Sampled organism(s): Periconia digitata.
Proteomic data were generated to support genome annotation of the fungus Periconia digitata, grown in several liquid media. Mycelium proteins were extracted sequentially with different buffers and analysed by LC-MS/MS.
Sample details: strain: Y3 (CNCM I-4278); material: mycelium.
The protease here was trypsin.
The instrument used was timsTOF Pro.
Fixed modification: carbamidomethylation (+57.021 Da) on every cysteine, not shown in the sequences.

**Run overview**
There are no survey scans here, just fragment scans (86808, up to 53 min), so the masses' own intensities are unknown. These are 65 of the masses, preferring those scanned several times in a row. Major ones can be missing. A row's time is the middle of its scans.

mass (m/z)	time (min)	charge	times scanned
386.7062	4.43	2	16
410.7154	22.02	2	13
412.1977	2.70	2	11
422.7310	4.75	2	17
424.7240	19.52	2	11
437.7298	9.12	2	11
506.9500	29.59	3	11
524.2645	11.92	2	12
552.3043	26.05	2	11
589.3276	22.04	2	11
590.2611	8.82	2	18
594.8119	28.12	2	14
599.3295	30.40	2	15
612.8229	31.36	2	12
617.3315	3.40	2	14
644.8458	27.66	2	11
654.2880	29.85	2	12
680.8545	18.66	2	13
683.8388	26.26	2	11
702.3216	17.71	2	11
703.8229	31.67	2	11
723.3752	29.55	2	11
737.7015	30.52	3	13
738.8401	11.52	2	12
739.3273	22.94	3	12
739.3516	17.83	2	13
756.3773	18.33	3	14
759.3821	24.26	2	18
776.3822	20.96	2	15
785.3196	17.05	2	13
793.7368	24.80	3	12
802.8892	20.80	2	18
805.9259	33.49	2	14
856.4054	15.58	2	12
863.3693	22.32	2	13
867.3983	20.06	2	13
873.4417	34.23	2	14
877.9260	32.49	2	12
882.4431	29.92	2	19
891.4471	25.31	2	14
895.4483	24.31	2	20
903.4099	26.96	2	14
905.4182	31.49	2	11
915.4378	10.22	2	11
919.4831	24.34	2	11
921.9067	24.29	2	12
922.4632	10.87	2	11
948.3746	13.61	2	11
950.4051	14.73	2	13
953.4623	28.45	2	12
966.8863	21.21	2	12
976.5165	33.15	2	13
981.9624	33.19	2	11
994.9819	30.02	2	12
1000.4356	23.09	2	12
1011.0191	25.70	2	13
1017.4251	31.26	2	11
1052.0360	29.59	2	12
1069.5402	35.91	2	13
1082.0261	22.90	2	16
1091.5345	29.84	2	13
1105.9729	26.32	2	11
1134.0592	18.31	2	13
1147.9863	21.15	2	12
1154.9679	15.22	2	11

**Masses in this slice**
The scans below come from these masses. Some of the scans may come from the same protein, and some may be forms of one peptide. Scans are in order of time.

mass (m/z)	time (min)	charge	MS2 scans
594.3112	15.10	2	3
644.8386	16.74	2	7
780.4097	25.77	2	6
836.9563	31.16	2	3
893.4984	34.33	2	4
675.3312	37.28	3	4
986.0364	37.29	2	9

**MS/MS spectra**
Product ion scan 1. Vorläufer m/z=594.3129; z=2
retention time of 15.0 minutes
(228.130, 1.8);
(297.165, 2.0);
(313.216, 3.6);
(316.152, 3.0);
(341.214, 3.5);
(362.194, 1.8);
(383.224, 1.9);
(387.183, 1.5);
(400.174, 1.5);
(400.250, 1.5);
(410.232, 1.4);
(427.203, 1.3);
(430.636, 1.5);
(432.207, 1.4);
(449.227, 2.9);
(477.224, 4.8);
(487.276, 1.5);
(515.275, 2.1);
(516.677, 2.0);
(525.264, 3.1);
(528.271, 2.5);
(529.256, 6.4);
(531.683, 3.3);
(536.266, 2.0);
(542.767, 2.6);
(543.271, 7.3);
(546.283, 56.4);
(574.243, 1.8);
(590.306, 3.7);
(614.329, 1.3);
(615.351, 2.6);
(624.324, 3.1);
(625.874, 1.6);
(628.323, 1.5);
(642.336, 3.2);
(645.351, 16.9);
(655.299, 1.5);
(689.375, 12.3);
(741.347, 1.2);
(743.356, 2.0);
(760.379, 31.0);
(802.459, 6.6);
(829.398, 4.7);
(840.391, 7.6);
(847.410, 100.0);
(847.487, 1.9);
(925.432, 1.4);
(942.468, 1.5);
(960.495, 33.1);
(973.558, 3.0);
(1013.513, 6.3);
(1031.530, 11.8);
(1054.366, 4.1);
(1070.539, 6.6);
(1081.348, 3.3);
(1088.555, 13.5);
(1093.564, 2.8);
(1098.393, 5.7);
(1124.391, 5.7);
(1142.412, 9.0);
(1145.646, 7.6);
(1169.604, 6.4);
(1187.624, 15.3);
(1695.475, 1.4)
First choice: VGALSDVPSNTK
Assignment confidence: near certain, 99%
Could also be: none
Explained peaks:
- 847.410: y8
- 546.283: y5
- 960.495: y9
- 760.379: y7
- 645.351: y6
- 1088.555: y11
- 1031.530: y10
- 543.271: b6
- 1070.539: y11-H2O
- 529.256: y5-NH3
- 1013.513: y10-H2O
- 829.398: y8-H2O
- 341.214: b4
- 642.336: b7
- 525.264: b6-H2O
- 624.324: b7-H2O
- 449.227: y4
- 528.271: y5-H2O
- 515.275: a6
- 743.356: y7-NH3
- 536.266: y11-NH3++
- 228.130: b3
- 362.194: y3
- 387.183: int. ALSD
- 628.323: y6-NH3
- 942.468: y9-H2O
- 432.207: y4-NH3
- 410.232: b5-H2O

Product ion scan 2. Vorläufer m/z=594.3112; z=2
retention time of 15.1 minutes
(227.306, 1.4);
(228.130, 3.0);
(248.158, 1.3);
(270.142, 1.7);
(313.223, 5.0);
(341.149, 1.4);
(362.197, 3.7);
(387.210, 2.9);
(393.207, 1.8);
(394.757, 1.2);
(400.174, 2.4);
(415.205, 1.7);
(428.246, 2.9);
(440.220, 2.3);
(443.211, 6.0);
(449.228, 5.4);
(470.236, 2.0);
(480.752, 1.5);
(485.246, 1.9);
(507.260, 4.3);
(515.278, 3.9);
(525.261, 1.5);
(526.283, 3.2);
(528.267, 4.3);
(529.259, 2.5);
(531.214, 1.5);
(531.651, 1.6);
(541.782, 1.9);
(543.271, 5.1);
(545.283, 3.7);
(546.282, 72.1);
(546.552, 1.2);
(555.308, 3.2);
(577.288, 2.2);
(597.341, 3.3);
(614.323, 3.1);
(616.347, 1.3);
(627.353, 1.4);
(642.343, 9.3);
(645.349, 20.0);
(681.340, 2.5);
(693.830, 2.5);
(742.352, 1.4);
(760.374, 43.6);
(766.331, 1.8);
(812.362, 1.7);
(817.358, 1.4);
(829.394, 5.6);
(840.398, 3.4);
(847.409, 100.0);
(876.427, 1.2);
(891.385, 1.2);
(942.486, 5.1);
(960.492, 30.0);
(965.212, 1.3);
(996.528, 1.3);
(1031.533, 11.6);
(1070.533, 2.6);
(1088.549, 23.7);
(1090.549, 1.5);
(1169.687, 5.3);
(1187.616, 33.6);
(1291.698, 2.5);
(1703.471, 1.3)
The same precursor as scan 1 and at about the same time. Recurring here: scan 1's y4, y5, y6, y7, y8, y9, y10 and y11.
First choice: VGALSDVPSNTK
Assignment confidence: near certain, 99%
Could also be: none
Explained peaks:
- 847.409: y8
- 546.282: y5
- 760.374: y7
- 1187.616: precursor
- 960.492: y9
- 1088.549: y11
- 645.349: y6
- 1031.533: y10
- 642.343: b7
- 829.394: y8-H2O
- 449.228: y4
- 543.271: b6
- 942.486: y9-H2O
- 507.260: y10-H2O++
- 528.267: y5-H2O
- 515.278: a6
- 362.197: y3
- 228.130: b3
- 428.246: b5
- 1070.533: y11-H2O
- 529.259: y5-NH3
- 415.205: y8-H2O++
- 480.752: y9++
- 525.261: b6-H2O
- 248.158: y2

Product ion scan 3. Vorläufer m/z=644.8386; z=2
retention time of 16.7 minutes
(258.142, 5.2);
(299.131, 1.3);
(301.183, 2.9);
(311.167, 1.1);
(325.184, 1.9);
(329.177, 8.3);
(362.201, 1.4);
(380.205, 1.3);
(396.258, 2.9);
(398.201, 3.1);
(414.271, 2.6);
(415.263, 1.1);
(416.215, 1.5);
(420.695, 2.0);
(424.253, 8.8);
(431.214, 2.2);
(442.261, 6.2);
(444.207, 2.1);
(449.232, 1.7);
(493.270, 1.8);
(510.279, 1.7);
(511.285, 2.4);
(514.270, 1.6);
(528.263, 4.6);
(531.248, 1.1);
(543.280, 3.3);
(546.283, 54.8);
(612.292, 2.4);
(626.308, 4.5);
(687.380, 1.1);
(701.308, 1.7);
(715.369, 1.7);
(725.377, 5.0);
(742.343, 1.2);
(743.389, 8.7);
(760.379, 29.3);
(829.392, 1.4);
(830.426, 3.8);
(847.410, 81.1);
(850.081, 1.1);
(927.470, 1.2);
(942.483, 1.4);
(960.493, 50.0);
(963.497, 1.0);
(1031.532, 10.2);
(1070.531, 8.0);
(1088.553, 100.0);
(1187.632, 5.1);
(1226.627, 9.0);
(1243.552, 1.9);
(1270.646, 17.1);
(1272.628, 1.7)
Relative to scan 1, the neutral mass is about 101.05 Da heavier. Shared peaks include scan 1's y3, y4, y5, y7, y8, y9, y10 and y11. Shifted by that mass: that scan's b3 to 329.177 (b4 here), b4 to 442.261 (b5 here), b7 to 743.389 (b8 here).
First choice: TVGALSDVPSNTK
Assignment confidence: near certain, 99%
Could also be: none
Explained peaks:
- 1088.553: y11
- 847.410: y8
- 546.283: y5
- 960.493: y9
- 760.379: y7
- 1031.532: y10
- 424.253: b5-H2O
- 743.389: b8
- 329.177: b4
- 1070.531: y11-H2O
- 442.261: b5
- 258.142: b3
- 1187.632: y12
- 725.377: b8-H2O
- 626.308: b7-H2O
- 398.201: int. VPSN
- 301.183: a4
- 414.271: a5
- 511.285: b6-H2O
- 449.232: y4
- 362.201: y3
- 942.483: y9-H2O
- 829.392: y8-H2O
- 299.131: int. PSN
- 927.470: b10
- 311.167: b4-H2O

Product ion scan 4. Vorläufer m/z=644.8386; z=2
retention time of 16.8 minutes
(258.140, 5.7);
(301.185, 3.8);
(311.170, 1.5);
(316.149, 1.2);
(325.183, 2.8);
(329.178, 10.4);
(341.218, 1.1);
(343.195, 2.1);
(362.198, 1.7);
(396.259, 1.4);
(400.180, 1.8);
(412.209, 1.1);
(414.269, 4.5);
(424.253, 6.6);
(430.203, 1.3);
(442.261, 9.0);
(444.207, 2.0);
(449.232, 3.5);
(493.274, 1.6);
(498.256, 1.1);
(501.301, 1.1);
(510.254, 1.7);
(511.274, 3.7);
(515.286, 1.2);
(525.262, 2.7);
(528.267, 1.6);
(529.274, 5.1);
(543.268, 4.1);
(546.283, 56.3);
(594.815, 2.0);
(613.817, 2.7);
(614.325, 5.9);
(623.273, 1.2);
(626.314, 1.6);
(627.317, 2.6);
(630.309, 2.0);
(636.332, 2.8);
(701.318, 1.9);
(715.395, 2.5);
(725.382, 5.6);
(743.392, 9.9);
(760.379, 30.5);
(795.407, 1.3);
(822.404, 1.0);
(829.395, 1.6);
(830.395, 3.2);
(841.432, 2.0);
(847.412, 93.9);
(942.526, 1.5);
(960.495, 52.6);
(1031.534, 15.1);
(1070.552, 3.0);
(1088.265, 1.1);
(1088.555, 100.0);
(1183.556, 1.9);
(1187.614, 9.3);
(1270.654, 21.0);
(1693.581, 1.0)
Same precursor as scan 3 and at about the same time. Shared peaks include scan 3's y4, y5, y7, y8, y9, y10, y11 and y12.
First choice: TVGALSDVPSNTK
Assignment confidence: near certain, 99%
Could also be: none
Explained peaks:
- 1088.555: y11
- 847.412: y8
- 546.283: y5
- 960.495: y9
- 760.379: y7
- 1031.534: y10
- 329.178: b4
- 743.392: b8
- 1187.614: y12
- 442.261: b5
- 424.253: b5-H2O
- 258.140: b3
- 725.382: b8-H2O
- 414.269: a5
- 301.185: a4
- 511.274: b6-H2O
- 449.232: y4
- 830.395: y8-NH3
- 1070.552: y11-H2O
- 636.332: precursor-NH3++
- 715.395: a8
- 400.180: int. PSNT
- 362.198: y3
- 626.314: b7-H2O
- 528.267: y5-H2O
- 829.395: y8-H2O
- 311.170: b4-H2O
- 316.149: int. LSD
- 341.218: int. VGAL

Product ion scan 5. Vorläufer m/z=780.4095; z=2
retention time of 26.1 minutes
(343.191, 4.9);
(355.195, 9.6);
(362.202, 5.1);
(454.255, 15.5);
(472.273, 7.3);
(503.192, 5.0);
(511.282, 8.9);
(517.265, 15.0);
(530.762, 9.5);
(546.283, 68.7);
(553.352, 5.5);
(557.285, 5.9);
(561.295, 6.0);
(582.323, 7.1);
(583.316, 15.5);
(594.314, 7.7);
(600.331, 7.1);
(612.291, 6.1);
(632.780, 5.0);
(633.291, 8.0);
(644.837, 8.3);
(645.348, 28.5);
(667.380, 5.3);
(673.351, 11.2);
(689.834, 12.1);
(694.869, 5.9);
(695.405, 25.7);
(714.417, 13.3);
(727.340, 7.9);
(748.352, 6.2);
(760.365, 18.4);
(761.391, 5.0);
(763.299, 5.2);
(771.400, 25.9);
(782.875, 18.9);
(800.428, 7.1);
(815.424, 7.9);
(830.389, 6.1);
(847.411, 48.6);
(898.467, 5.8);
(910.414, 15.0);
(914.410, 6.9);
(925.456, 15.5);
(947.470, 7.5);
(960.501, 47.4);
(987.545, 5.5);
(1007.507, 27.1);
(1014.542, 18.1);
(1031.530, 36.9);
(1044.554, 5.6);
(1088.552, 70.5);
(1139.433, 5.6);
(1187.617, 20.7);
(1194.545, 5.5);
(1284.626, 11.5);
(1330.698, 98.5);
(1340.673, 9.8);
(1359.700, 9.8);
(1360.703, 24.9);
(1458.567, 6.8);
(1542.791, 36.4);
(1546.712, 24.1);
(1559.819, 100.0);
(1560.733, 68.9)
Compared with scan 3, the neutral mass is about 271.14 Da heavier. Recurring here: scan 3's y3, y5, y8, y9, y10, y11 and y12. Shifted by that mass: scan 3's b4 to 600.331 (b7 here), b8 to 1014.542 (b11 here).
First choice: SIATVGALSDVPSNTK
Assignment confidence: near certain, 99%
Could also be: none
Explained peaks:
- 1559.819: precursor
- 1088.552: y11
- 546.283: y5
- 847.411: y8
- 960.501: y9
- 1031.530: y10
- 645.348: y6
- 771.400: precursor-H2O++
- 695.405: b8-H2O
- 1187.617: y12
- 1014.542: b11
- 1359.700: y14
- 355.195: b4-H2O
- 511.282: b6-H2O
- 644.837: y13++
- 594.314: y12++
- 472.273: b5
- 582.323: b7-H2O
- 600.331: b7
- 830.389: y8-NH3
- 362.202: y3

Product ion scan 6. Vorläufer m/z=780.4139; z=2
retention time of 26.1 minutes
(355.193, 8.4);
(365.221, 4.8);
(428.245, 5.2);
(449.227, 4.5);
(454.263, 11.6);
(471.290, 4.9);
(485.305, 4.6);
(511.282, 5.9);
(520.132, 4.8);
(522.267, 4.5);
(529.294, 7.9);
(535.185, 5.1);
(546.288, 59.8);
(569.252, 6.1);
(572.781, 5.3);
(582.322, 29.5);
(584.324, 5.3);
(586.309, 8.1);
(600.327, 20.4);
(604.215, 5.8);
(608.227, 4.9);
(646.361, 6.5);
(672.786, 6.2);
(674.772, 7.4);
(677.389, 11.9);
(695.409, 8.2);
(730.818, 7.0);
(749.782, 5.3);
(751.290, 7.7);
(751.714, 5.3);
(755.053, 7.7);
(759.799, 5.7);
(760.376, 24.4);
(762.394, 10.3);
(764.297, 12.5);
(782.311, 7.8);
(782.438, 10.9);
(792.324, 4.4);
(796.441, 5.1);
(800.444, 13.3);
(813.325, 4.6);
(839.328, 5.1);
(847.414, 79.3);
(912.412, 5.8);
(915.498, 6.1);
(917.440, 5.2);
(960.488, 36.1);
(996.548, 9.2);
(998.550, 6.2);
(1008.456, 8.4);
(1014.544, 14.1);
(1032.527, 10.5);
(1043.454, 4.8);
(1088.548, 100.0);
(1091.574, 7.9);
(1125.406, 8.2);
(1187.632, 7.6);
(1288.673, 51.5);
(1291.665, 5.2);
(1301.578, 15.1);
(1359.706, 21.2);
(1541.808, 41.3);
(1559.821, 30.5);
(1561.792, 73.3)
The same precursor as scan 5 and at about the same time. Recurring here: scan 5's b7, b11, y5, y8, y9, y11, y12 and y14.
First choice: SIATVGALSDVPSNTK
Assignment confidence: near certain, 99%
Could also be: none
Explained peaks:
- 1088.548: y11
- 847.414: y8
- 546.288: y5
- 1288.673: y13
- 960.488: y9
- 1559.821: precursor
- 582.322: b7-H2O
- 760.376: y7
- 1359.706: y14
- 600.327: b7
- 1014.544: b11
- 800.444: b9
- 454.263: b5-H2O
- 782.438: b9-H2O
- 996.548: b11-H2O
- 355.193: b4-H2O
- 695.409: b8-H2O
- 529.294: b6
- 1187.632: y12
- 511.282: b6-H2O
- 449.227: y4

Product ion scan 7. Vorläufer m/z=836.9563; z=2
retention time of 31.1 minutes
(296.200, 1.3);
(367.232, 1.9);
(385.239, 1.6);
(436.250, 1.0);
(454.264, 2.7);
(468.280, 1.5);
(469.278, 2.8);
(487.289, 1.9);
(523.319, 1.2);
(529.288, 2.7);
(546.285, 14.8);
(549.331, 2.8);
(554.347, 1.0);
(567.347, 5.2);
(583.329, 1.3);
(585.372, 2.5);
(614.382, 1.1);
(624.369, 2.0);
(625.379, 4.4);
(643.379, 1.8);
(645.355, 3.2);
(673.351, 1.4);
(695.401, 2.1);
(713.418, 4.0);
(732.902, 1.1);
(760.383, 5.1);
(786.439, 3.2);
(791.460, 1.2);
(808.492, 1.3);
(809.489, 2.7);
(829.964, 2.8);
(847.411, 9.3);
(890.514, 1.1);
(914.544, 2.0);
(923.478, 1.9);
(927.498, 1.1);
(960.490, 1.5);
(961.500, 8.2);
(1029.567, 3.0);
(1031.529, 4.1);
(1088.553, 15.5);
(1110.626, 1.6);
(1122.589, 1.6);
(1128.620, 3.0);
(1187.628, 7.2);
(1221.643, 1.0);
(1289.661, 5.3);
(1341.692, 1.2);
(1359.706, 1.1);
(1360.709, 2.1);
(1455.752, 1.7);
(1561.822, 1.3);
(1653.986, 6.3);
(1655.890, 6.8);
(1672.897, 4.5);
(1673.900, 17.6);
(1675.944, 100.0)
Compared with scan 6, this peptide measures about 113.08 Da heavier. The peaks in common include scan 6's y5, y7, y8, y9, y11, y12 and y14. Shifted by that mass: scan 6's b7 to 713.418 (b8 here).
First choice: ISIATVGALSDVPSNTK
Assignment confidence: near certain, 99%
Could also be: none
Explained peaks:
- 1088.553: y11
- 546.285: y5
- 847.411: y8
- 1187.628: y12
- 567.347: b6-H2O
- 760.383: y7
- 1672.897: precursor
- 1031.529: y10
- 713.418: b8
- 645.355: y6
- 695.401: b8-H2O
- 624.369: b7-H2O
- 367.232: b4-H2O
- 1455.752: y15-NH3
- 385.239: b4
- 960.490: y9
- 468.280: b5-H2O
- 808.492: b9-H2O
- 296.200: b3-H2O
- 1341.692: y14-H2O
- 1359.706: y14

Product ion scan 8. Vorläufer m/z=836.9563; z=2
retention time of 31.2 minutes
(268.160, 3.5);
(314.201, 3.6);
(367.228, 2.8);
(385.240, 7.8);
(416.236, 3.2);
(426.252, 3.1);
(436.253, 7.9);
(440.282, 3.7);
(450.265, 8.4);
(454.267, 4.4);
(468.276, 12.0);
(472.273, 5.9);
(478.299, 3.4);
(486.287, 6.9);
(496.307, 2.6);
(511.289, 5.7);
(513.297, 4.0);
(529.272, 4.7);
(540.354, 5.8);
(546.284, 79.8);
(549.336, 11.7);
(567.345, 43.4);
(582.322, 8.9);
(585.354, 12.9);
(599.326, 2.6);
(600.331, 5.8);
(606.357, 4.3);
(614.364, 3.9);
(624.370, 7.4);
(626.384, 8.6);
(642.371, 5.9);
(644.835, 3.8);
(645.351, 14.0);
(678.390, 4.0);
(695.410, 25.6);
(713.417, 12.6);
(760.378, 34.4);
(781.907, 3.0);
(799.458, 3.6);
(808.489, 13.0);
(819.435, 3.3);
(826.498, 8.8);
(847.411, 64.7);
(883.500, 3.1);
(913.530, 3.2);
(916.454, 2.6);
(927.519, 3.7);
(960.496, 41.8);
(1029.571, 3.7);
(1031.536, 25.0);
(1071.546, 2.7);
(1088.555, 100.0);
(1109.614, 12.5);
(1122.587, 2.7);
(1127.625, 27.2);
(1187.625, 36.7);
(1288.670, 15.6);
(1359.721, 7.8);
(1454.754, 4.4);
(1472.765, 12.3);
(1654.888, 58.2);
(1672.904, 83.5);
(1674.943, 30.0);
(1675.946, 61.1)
Same precursor as scan 7 and at about the same time. Recurring here: that scan's y6, y7, y8, y9, y10, y11, y12 and y14.
First choice: ISIATVGALSDVPSNTK
Assignment confidence: near certain, 99%
Could also be: none
Explained peaks:
- 1088.555: y11
- 1672.904: precursor
- 546.284: y5
- 847.411: y8
- 567.345: b6-H2O
- 960.496: y9
- 1187.625: y12
- 760.378: y7
- 1127.625: b12
- 695.410: b8-H2O
- 1031.536: y10
- 1288.670: y13
- 645.351: y6
- 808.489: b9-H2O
- 585.354: b6
- 713.417: b8
- 1109.614: b12-H2O
- 1472.765: y15
- 468.276: b5-H2O
- 826.498: b9
- 1359.721: y14
- 385.240: b4
- 624.370: b7-H2O
- 486.287: b5
- 642.371: b7
- 1454.754: y15-H2O
- 644.835: y13++
- 314.201: b3
- 913.530: b10
- 367.228: b4-H2O

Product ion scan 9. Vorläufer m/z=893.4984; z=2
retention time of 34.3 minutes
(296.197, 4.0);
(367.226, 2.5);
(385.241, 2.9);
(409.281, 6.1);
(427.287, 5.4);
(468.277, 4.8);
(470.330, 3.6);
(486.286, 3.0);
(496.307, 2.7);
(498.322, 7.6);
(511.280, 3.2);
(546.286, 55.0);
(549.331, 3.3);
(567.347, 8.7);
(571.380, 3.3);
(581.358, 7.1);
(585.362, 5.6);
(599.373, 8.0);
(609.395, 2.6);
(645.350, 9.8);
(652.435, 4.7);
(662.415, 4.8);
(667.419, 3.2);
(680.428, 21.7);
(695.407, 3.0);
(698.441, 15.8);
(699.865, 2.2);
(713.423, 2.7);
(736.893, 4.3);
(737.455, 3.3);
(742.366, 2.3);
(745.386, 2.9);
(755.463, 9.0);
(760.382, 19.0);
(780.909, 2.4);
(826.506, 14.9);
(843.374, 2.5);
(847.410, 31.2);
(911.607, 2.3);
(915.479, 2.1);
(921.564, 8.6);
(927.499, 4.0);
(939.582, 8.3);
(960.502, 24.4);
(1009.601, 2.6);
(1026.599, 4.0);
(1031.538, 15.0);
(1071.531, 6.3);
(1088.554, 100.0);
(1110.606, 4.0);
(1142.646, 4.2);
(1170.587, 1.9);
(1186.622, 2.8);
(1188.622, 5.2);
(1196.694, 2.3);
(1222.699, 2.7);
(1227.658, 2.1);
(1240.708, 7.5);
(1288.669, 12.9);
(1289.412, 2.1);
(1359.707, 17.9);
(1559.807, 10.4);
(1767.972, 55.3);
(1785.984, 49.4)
Against scan 7, this peptide measures about 113.08 Da heavier. The peaks in common include scan 7's y5, y6, y7, y8, y9, y10, y11 and y14. Shifted by that mass: that scan's b4 to 498.322 (b5 here), b8 to 826.506 (b9 here).
First choice: LISIATVGALSDVPSNTK
Assignment confidence: near certain, 99%
Could also be: none
Explained peaks:
- 1088.554: y11
- 546.286: y5
- 1785.984: precursor
- 847.410: y8
- 960.502: y9
- 680.428: b7-H2O
- 760.382: y7
- 1359.707: y14
- 698.441: b7
- 1031.538: y10
- 826.506: b9
- 1288.669: y13
- 1559.807: y16
- 645.350: y6
- 755.463: b8
- 921.564: b10-H2O
- 939.582: b10
- 599.373: b6
- 498.322: b5
- 1240.708: b13
- 581.358: b6-H2O
- 1071.531: y11-NH3
- 409.281: b4-H2O
- 427.287: b4
- 736.893: y15++
- 296.197: b3-H2O
- 1026.599: b11
- 470.330: a5
- 571.380: a6
- 737.455: b8-H2O
- 385.241: int. ISIA
- 1222.699: b13-H2O
- 742.366: y7-H2O
- 1170.587: y12-NH3

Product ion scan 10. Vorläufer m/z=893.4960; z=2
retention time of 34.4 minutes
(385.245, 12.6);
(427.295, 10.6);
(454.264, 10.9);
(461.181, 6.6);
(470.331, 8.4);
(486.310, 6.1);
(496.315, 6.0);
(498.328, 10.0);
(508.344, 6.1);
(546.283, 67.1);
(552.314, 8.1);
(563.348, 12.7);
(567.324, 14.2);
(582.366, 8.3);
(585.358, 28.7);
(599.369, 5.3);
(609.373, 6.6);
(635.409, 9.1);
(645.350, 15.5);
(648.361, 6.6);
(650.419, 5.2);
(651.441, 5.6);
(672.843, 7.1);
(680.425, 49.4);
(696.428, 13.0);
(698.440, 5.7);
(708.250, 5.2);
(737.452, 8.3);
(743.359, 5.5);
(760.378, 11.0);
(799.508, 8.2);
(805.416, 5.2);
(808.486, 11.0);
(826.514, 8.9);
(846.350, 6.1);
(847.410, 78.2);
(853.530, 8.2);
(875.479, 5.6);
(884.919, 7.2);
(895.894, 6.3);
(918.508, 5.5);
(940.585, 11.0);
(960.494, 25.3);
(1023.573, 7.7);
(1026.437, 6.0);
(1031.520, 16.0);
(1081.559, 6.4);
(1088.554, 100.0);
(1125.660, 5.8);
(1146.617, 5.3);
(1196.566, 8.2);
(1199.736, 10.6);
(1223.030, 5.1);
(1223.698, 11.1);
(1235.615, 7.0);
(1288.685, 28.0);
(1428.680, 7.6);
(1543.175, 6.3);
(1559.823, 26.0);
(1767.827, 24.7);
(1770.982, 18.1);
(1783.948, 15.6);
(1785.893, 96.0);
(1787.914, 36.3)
The same precursor as scan 9 and at about the same time. Recurring here: that scan's y6, y7, y8, y9, y10, y11, y13 and y16.
First choice: LISIATVGALSDVPSNTK
Assignment confidence: near certain, 99%
Could also be: none
Explained peaks:
- 1088.554: y11
- 847.410: y8
- 546.283: y5
- 680.425: b7-H2O
- 1288.685: y13
- 1559.823: y16
- 960.494: y9
- 1031.520: y10
- 645.350: y6
- 385.245: int. ISIA
- 760.378: y7
- 808.486: b9-H2O
- 427.295: b4
- 498.328: b5
- 826.514: b9
- 470.331: a5
- 737.452: b8-H2O
- 698.440: b7
- 743.359: y7-NH3
- 599.369: b6

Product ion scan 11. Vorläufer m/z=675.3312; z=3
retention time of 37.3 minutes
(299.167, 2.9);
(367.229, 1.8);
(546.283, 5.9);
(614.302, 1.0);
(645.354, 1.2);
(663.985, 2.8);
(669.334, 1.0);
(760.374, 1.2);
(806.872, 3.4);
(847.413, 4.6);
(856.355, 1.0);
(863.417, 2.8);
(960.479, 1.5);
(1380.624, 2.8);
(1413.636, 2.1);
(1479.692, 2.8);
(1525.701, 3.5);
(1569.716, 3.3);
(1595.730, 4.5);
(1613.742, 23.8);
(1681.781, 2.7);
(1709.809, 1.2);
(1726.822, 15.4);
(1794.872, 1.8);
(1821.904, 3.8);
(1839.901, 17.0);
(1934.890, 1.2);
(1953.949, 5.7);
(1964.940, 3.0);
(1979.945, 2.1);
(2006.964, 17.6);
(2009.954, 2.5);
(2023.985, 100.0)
First choice: unassigned

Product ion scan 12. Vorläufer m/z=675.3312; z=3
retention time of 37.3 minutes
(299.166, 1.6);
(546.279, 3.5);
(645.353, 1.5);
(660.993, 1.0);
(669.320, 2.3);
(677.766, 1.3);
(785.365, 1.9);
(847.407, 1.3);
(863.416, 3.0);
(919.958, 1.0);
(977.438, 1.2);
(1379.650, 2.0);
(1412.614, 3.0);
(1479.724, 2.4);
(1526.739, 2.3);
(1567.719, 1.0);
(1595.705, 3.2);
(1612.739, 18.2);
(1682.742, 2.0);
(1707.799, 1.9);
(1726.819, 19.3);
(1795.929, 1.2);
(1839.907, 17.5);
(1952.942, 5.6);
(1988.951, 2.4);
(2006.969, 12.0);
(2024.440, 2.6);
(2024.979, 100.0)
First choice: ANLISIATVGALSDVPSNTK + an iron(III) ion in place of three protons (+52.911 Da) (site open)
Assignment confidence: toss-up, 40%
Could also be: other - toss-up, 60%
Explained peaks:
- 1612.739: y16
- 1952.942: y19
- 546.279: y5
- 1595.705: y16-NH3
- 863.416: y17++
- 1412.614: y14
- 669.320: precursor-H2O+++
- 1379.650: b14
- 1707.799: y17-H2O
- 299.166: b3
- 645.353: y6
- 919.958: y18++

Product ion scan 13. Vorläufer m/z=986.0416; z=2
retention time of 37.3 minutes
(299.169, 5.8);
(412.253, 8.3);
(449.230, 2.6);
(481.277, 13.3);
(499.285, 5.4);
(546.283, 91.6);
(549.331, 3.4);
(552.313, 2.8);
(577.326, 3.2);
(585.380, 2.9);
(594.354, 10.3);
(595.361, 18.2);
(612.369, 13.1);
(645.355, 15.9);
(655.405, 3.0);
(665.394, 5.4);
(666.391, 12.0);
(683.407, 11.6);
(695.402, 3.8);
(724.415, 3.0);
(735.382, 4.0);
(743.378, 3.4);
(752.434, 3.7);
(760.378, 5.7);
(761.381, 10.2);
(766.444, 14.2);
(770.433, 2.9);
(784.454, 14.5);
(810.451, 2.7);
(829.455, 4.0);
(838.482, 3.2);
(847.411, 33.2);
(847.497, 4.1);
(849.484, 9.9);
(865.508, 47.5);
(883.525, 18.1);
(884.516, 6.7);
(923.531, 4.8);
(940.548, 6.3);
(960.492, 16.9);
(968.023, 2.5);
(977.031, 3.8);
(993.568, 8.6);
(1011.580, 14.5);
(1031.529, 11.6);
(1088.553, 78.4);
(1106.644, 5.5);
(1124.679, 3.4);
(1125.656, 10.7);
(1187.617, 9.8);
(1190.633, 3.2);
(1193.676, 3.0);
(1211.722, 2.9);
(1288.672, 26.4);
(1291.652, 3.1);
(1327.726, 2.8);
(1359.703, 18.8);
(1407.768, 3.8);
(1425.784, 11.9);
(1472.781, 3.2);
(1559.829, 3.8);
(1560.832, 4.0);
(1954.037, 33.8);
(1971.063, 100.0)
Against scan 9, the neutral mass is about 185.09 Da heavier. Recurring here: scan 9's y7, y8, y9, y10, y11, y13, y14 and y16. Shifted by that mass: that scan's b4 to 612.369 (b6 here), b5 to 683.407 (b7 here), b6 to 784.454 (b8 here), b7 to 883.525 (b9 here), b8 to 940.548 (b10 here).
First choice: ANLISIATVGALSDVPSNTK
Assignment confidence: near certain, 99%
Could also be: none
Explained peaks:
- 1971.063: precursor
- 546.283: y5
- 1088.553: y11
- 865.508: b9-H2O
- 847.411: y8
- 1288.672: y13
- 1359.703: y14
- 883.525: b9
- 960.492: y9
- 645.355: y6
- 1011.580: b11
- 784.454: b8
- 766.444: b8-H2O
- 481.277: b5-H2O
- 612.369: b6
- 1425.784: b15
- 1031.529: y10
- 683.407: b7
- 594.354: b6-H2O
- 1187.617: y12
- 993.568: b11-H2O
- 412.253: b4
- 940.548: b10
- 299.169: b3
- 760.378: y7
- 1106.644: b12-H2O
- 665.394: b7-H2O
- 499.285: b5
- 1560.832: y16 13C
- 1407.768: b15-H2O
- 1559.829: y16
- 977.031: precursor-H2O++
- 1124.679: b12
- 1472.781: y15
- 1193.676: b13-H2O
- 449.230: y4

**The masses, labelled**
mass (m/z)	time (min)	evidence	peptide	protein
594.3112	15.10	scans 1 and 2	VGALSDVPSNTK	Uncharacterized protein (A0A9W4XM44)
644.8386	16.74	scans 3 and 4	TVGALSDVPSNTK	Uncharacterized protein (A0A9W4XM44)
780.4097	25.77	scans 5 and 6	SIATVGALSDVPSNTK	Uncharacterized protein (A0A9W4XM44)
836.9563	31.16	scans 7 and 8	ISIATVGALSDVPSNTK	Uncharacterized protein (A0A9W4XM44)
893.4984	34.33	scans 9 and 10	LISIATVGALSDVPSNTK	Uncharacterized protein (A0A9W4XM44)
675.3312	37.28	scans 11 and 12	ANLISIATVGALSDVPSNTK with an iron(III) ion in place of three protons (+52.911 Da) (unlocalised) (only a guess)	Uncharacterized protein (A0A9W4XM44), if the peptide is right
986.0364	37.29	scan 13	ANLISIATVGALSDVPSNTK	Uncharacterized protein (A0A9W4XM44)

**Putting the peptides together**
- Scans 1, 2, 3, 4, 5, 6, 7, 8, 9, 10 and 13: 6 peptides of Uncharacterized protein (PDIGIT_LOCUS3147, A0A9W4XM44). These scans cover residues 420-439 of its 534 residues. Scan 12 may belong here too.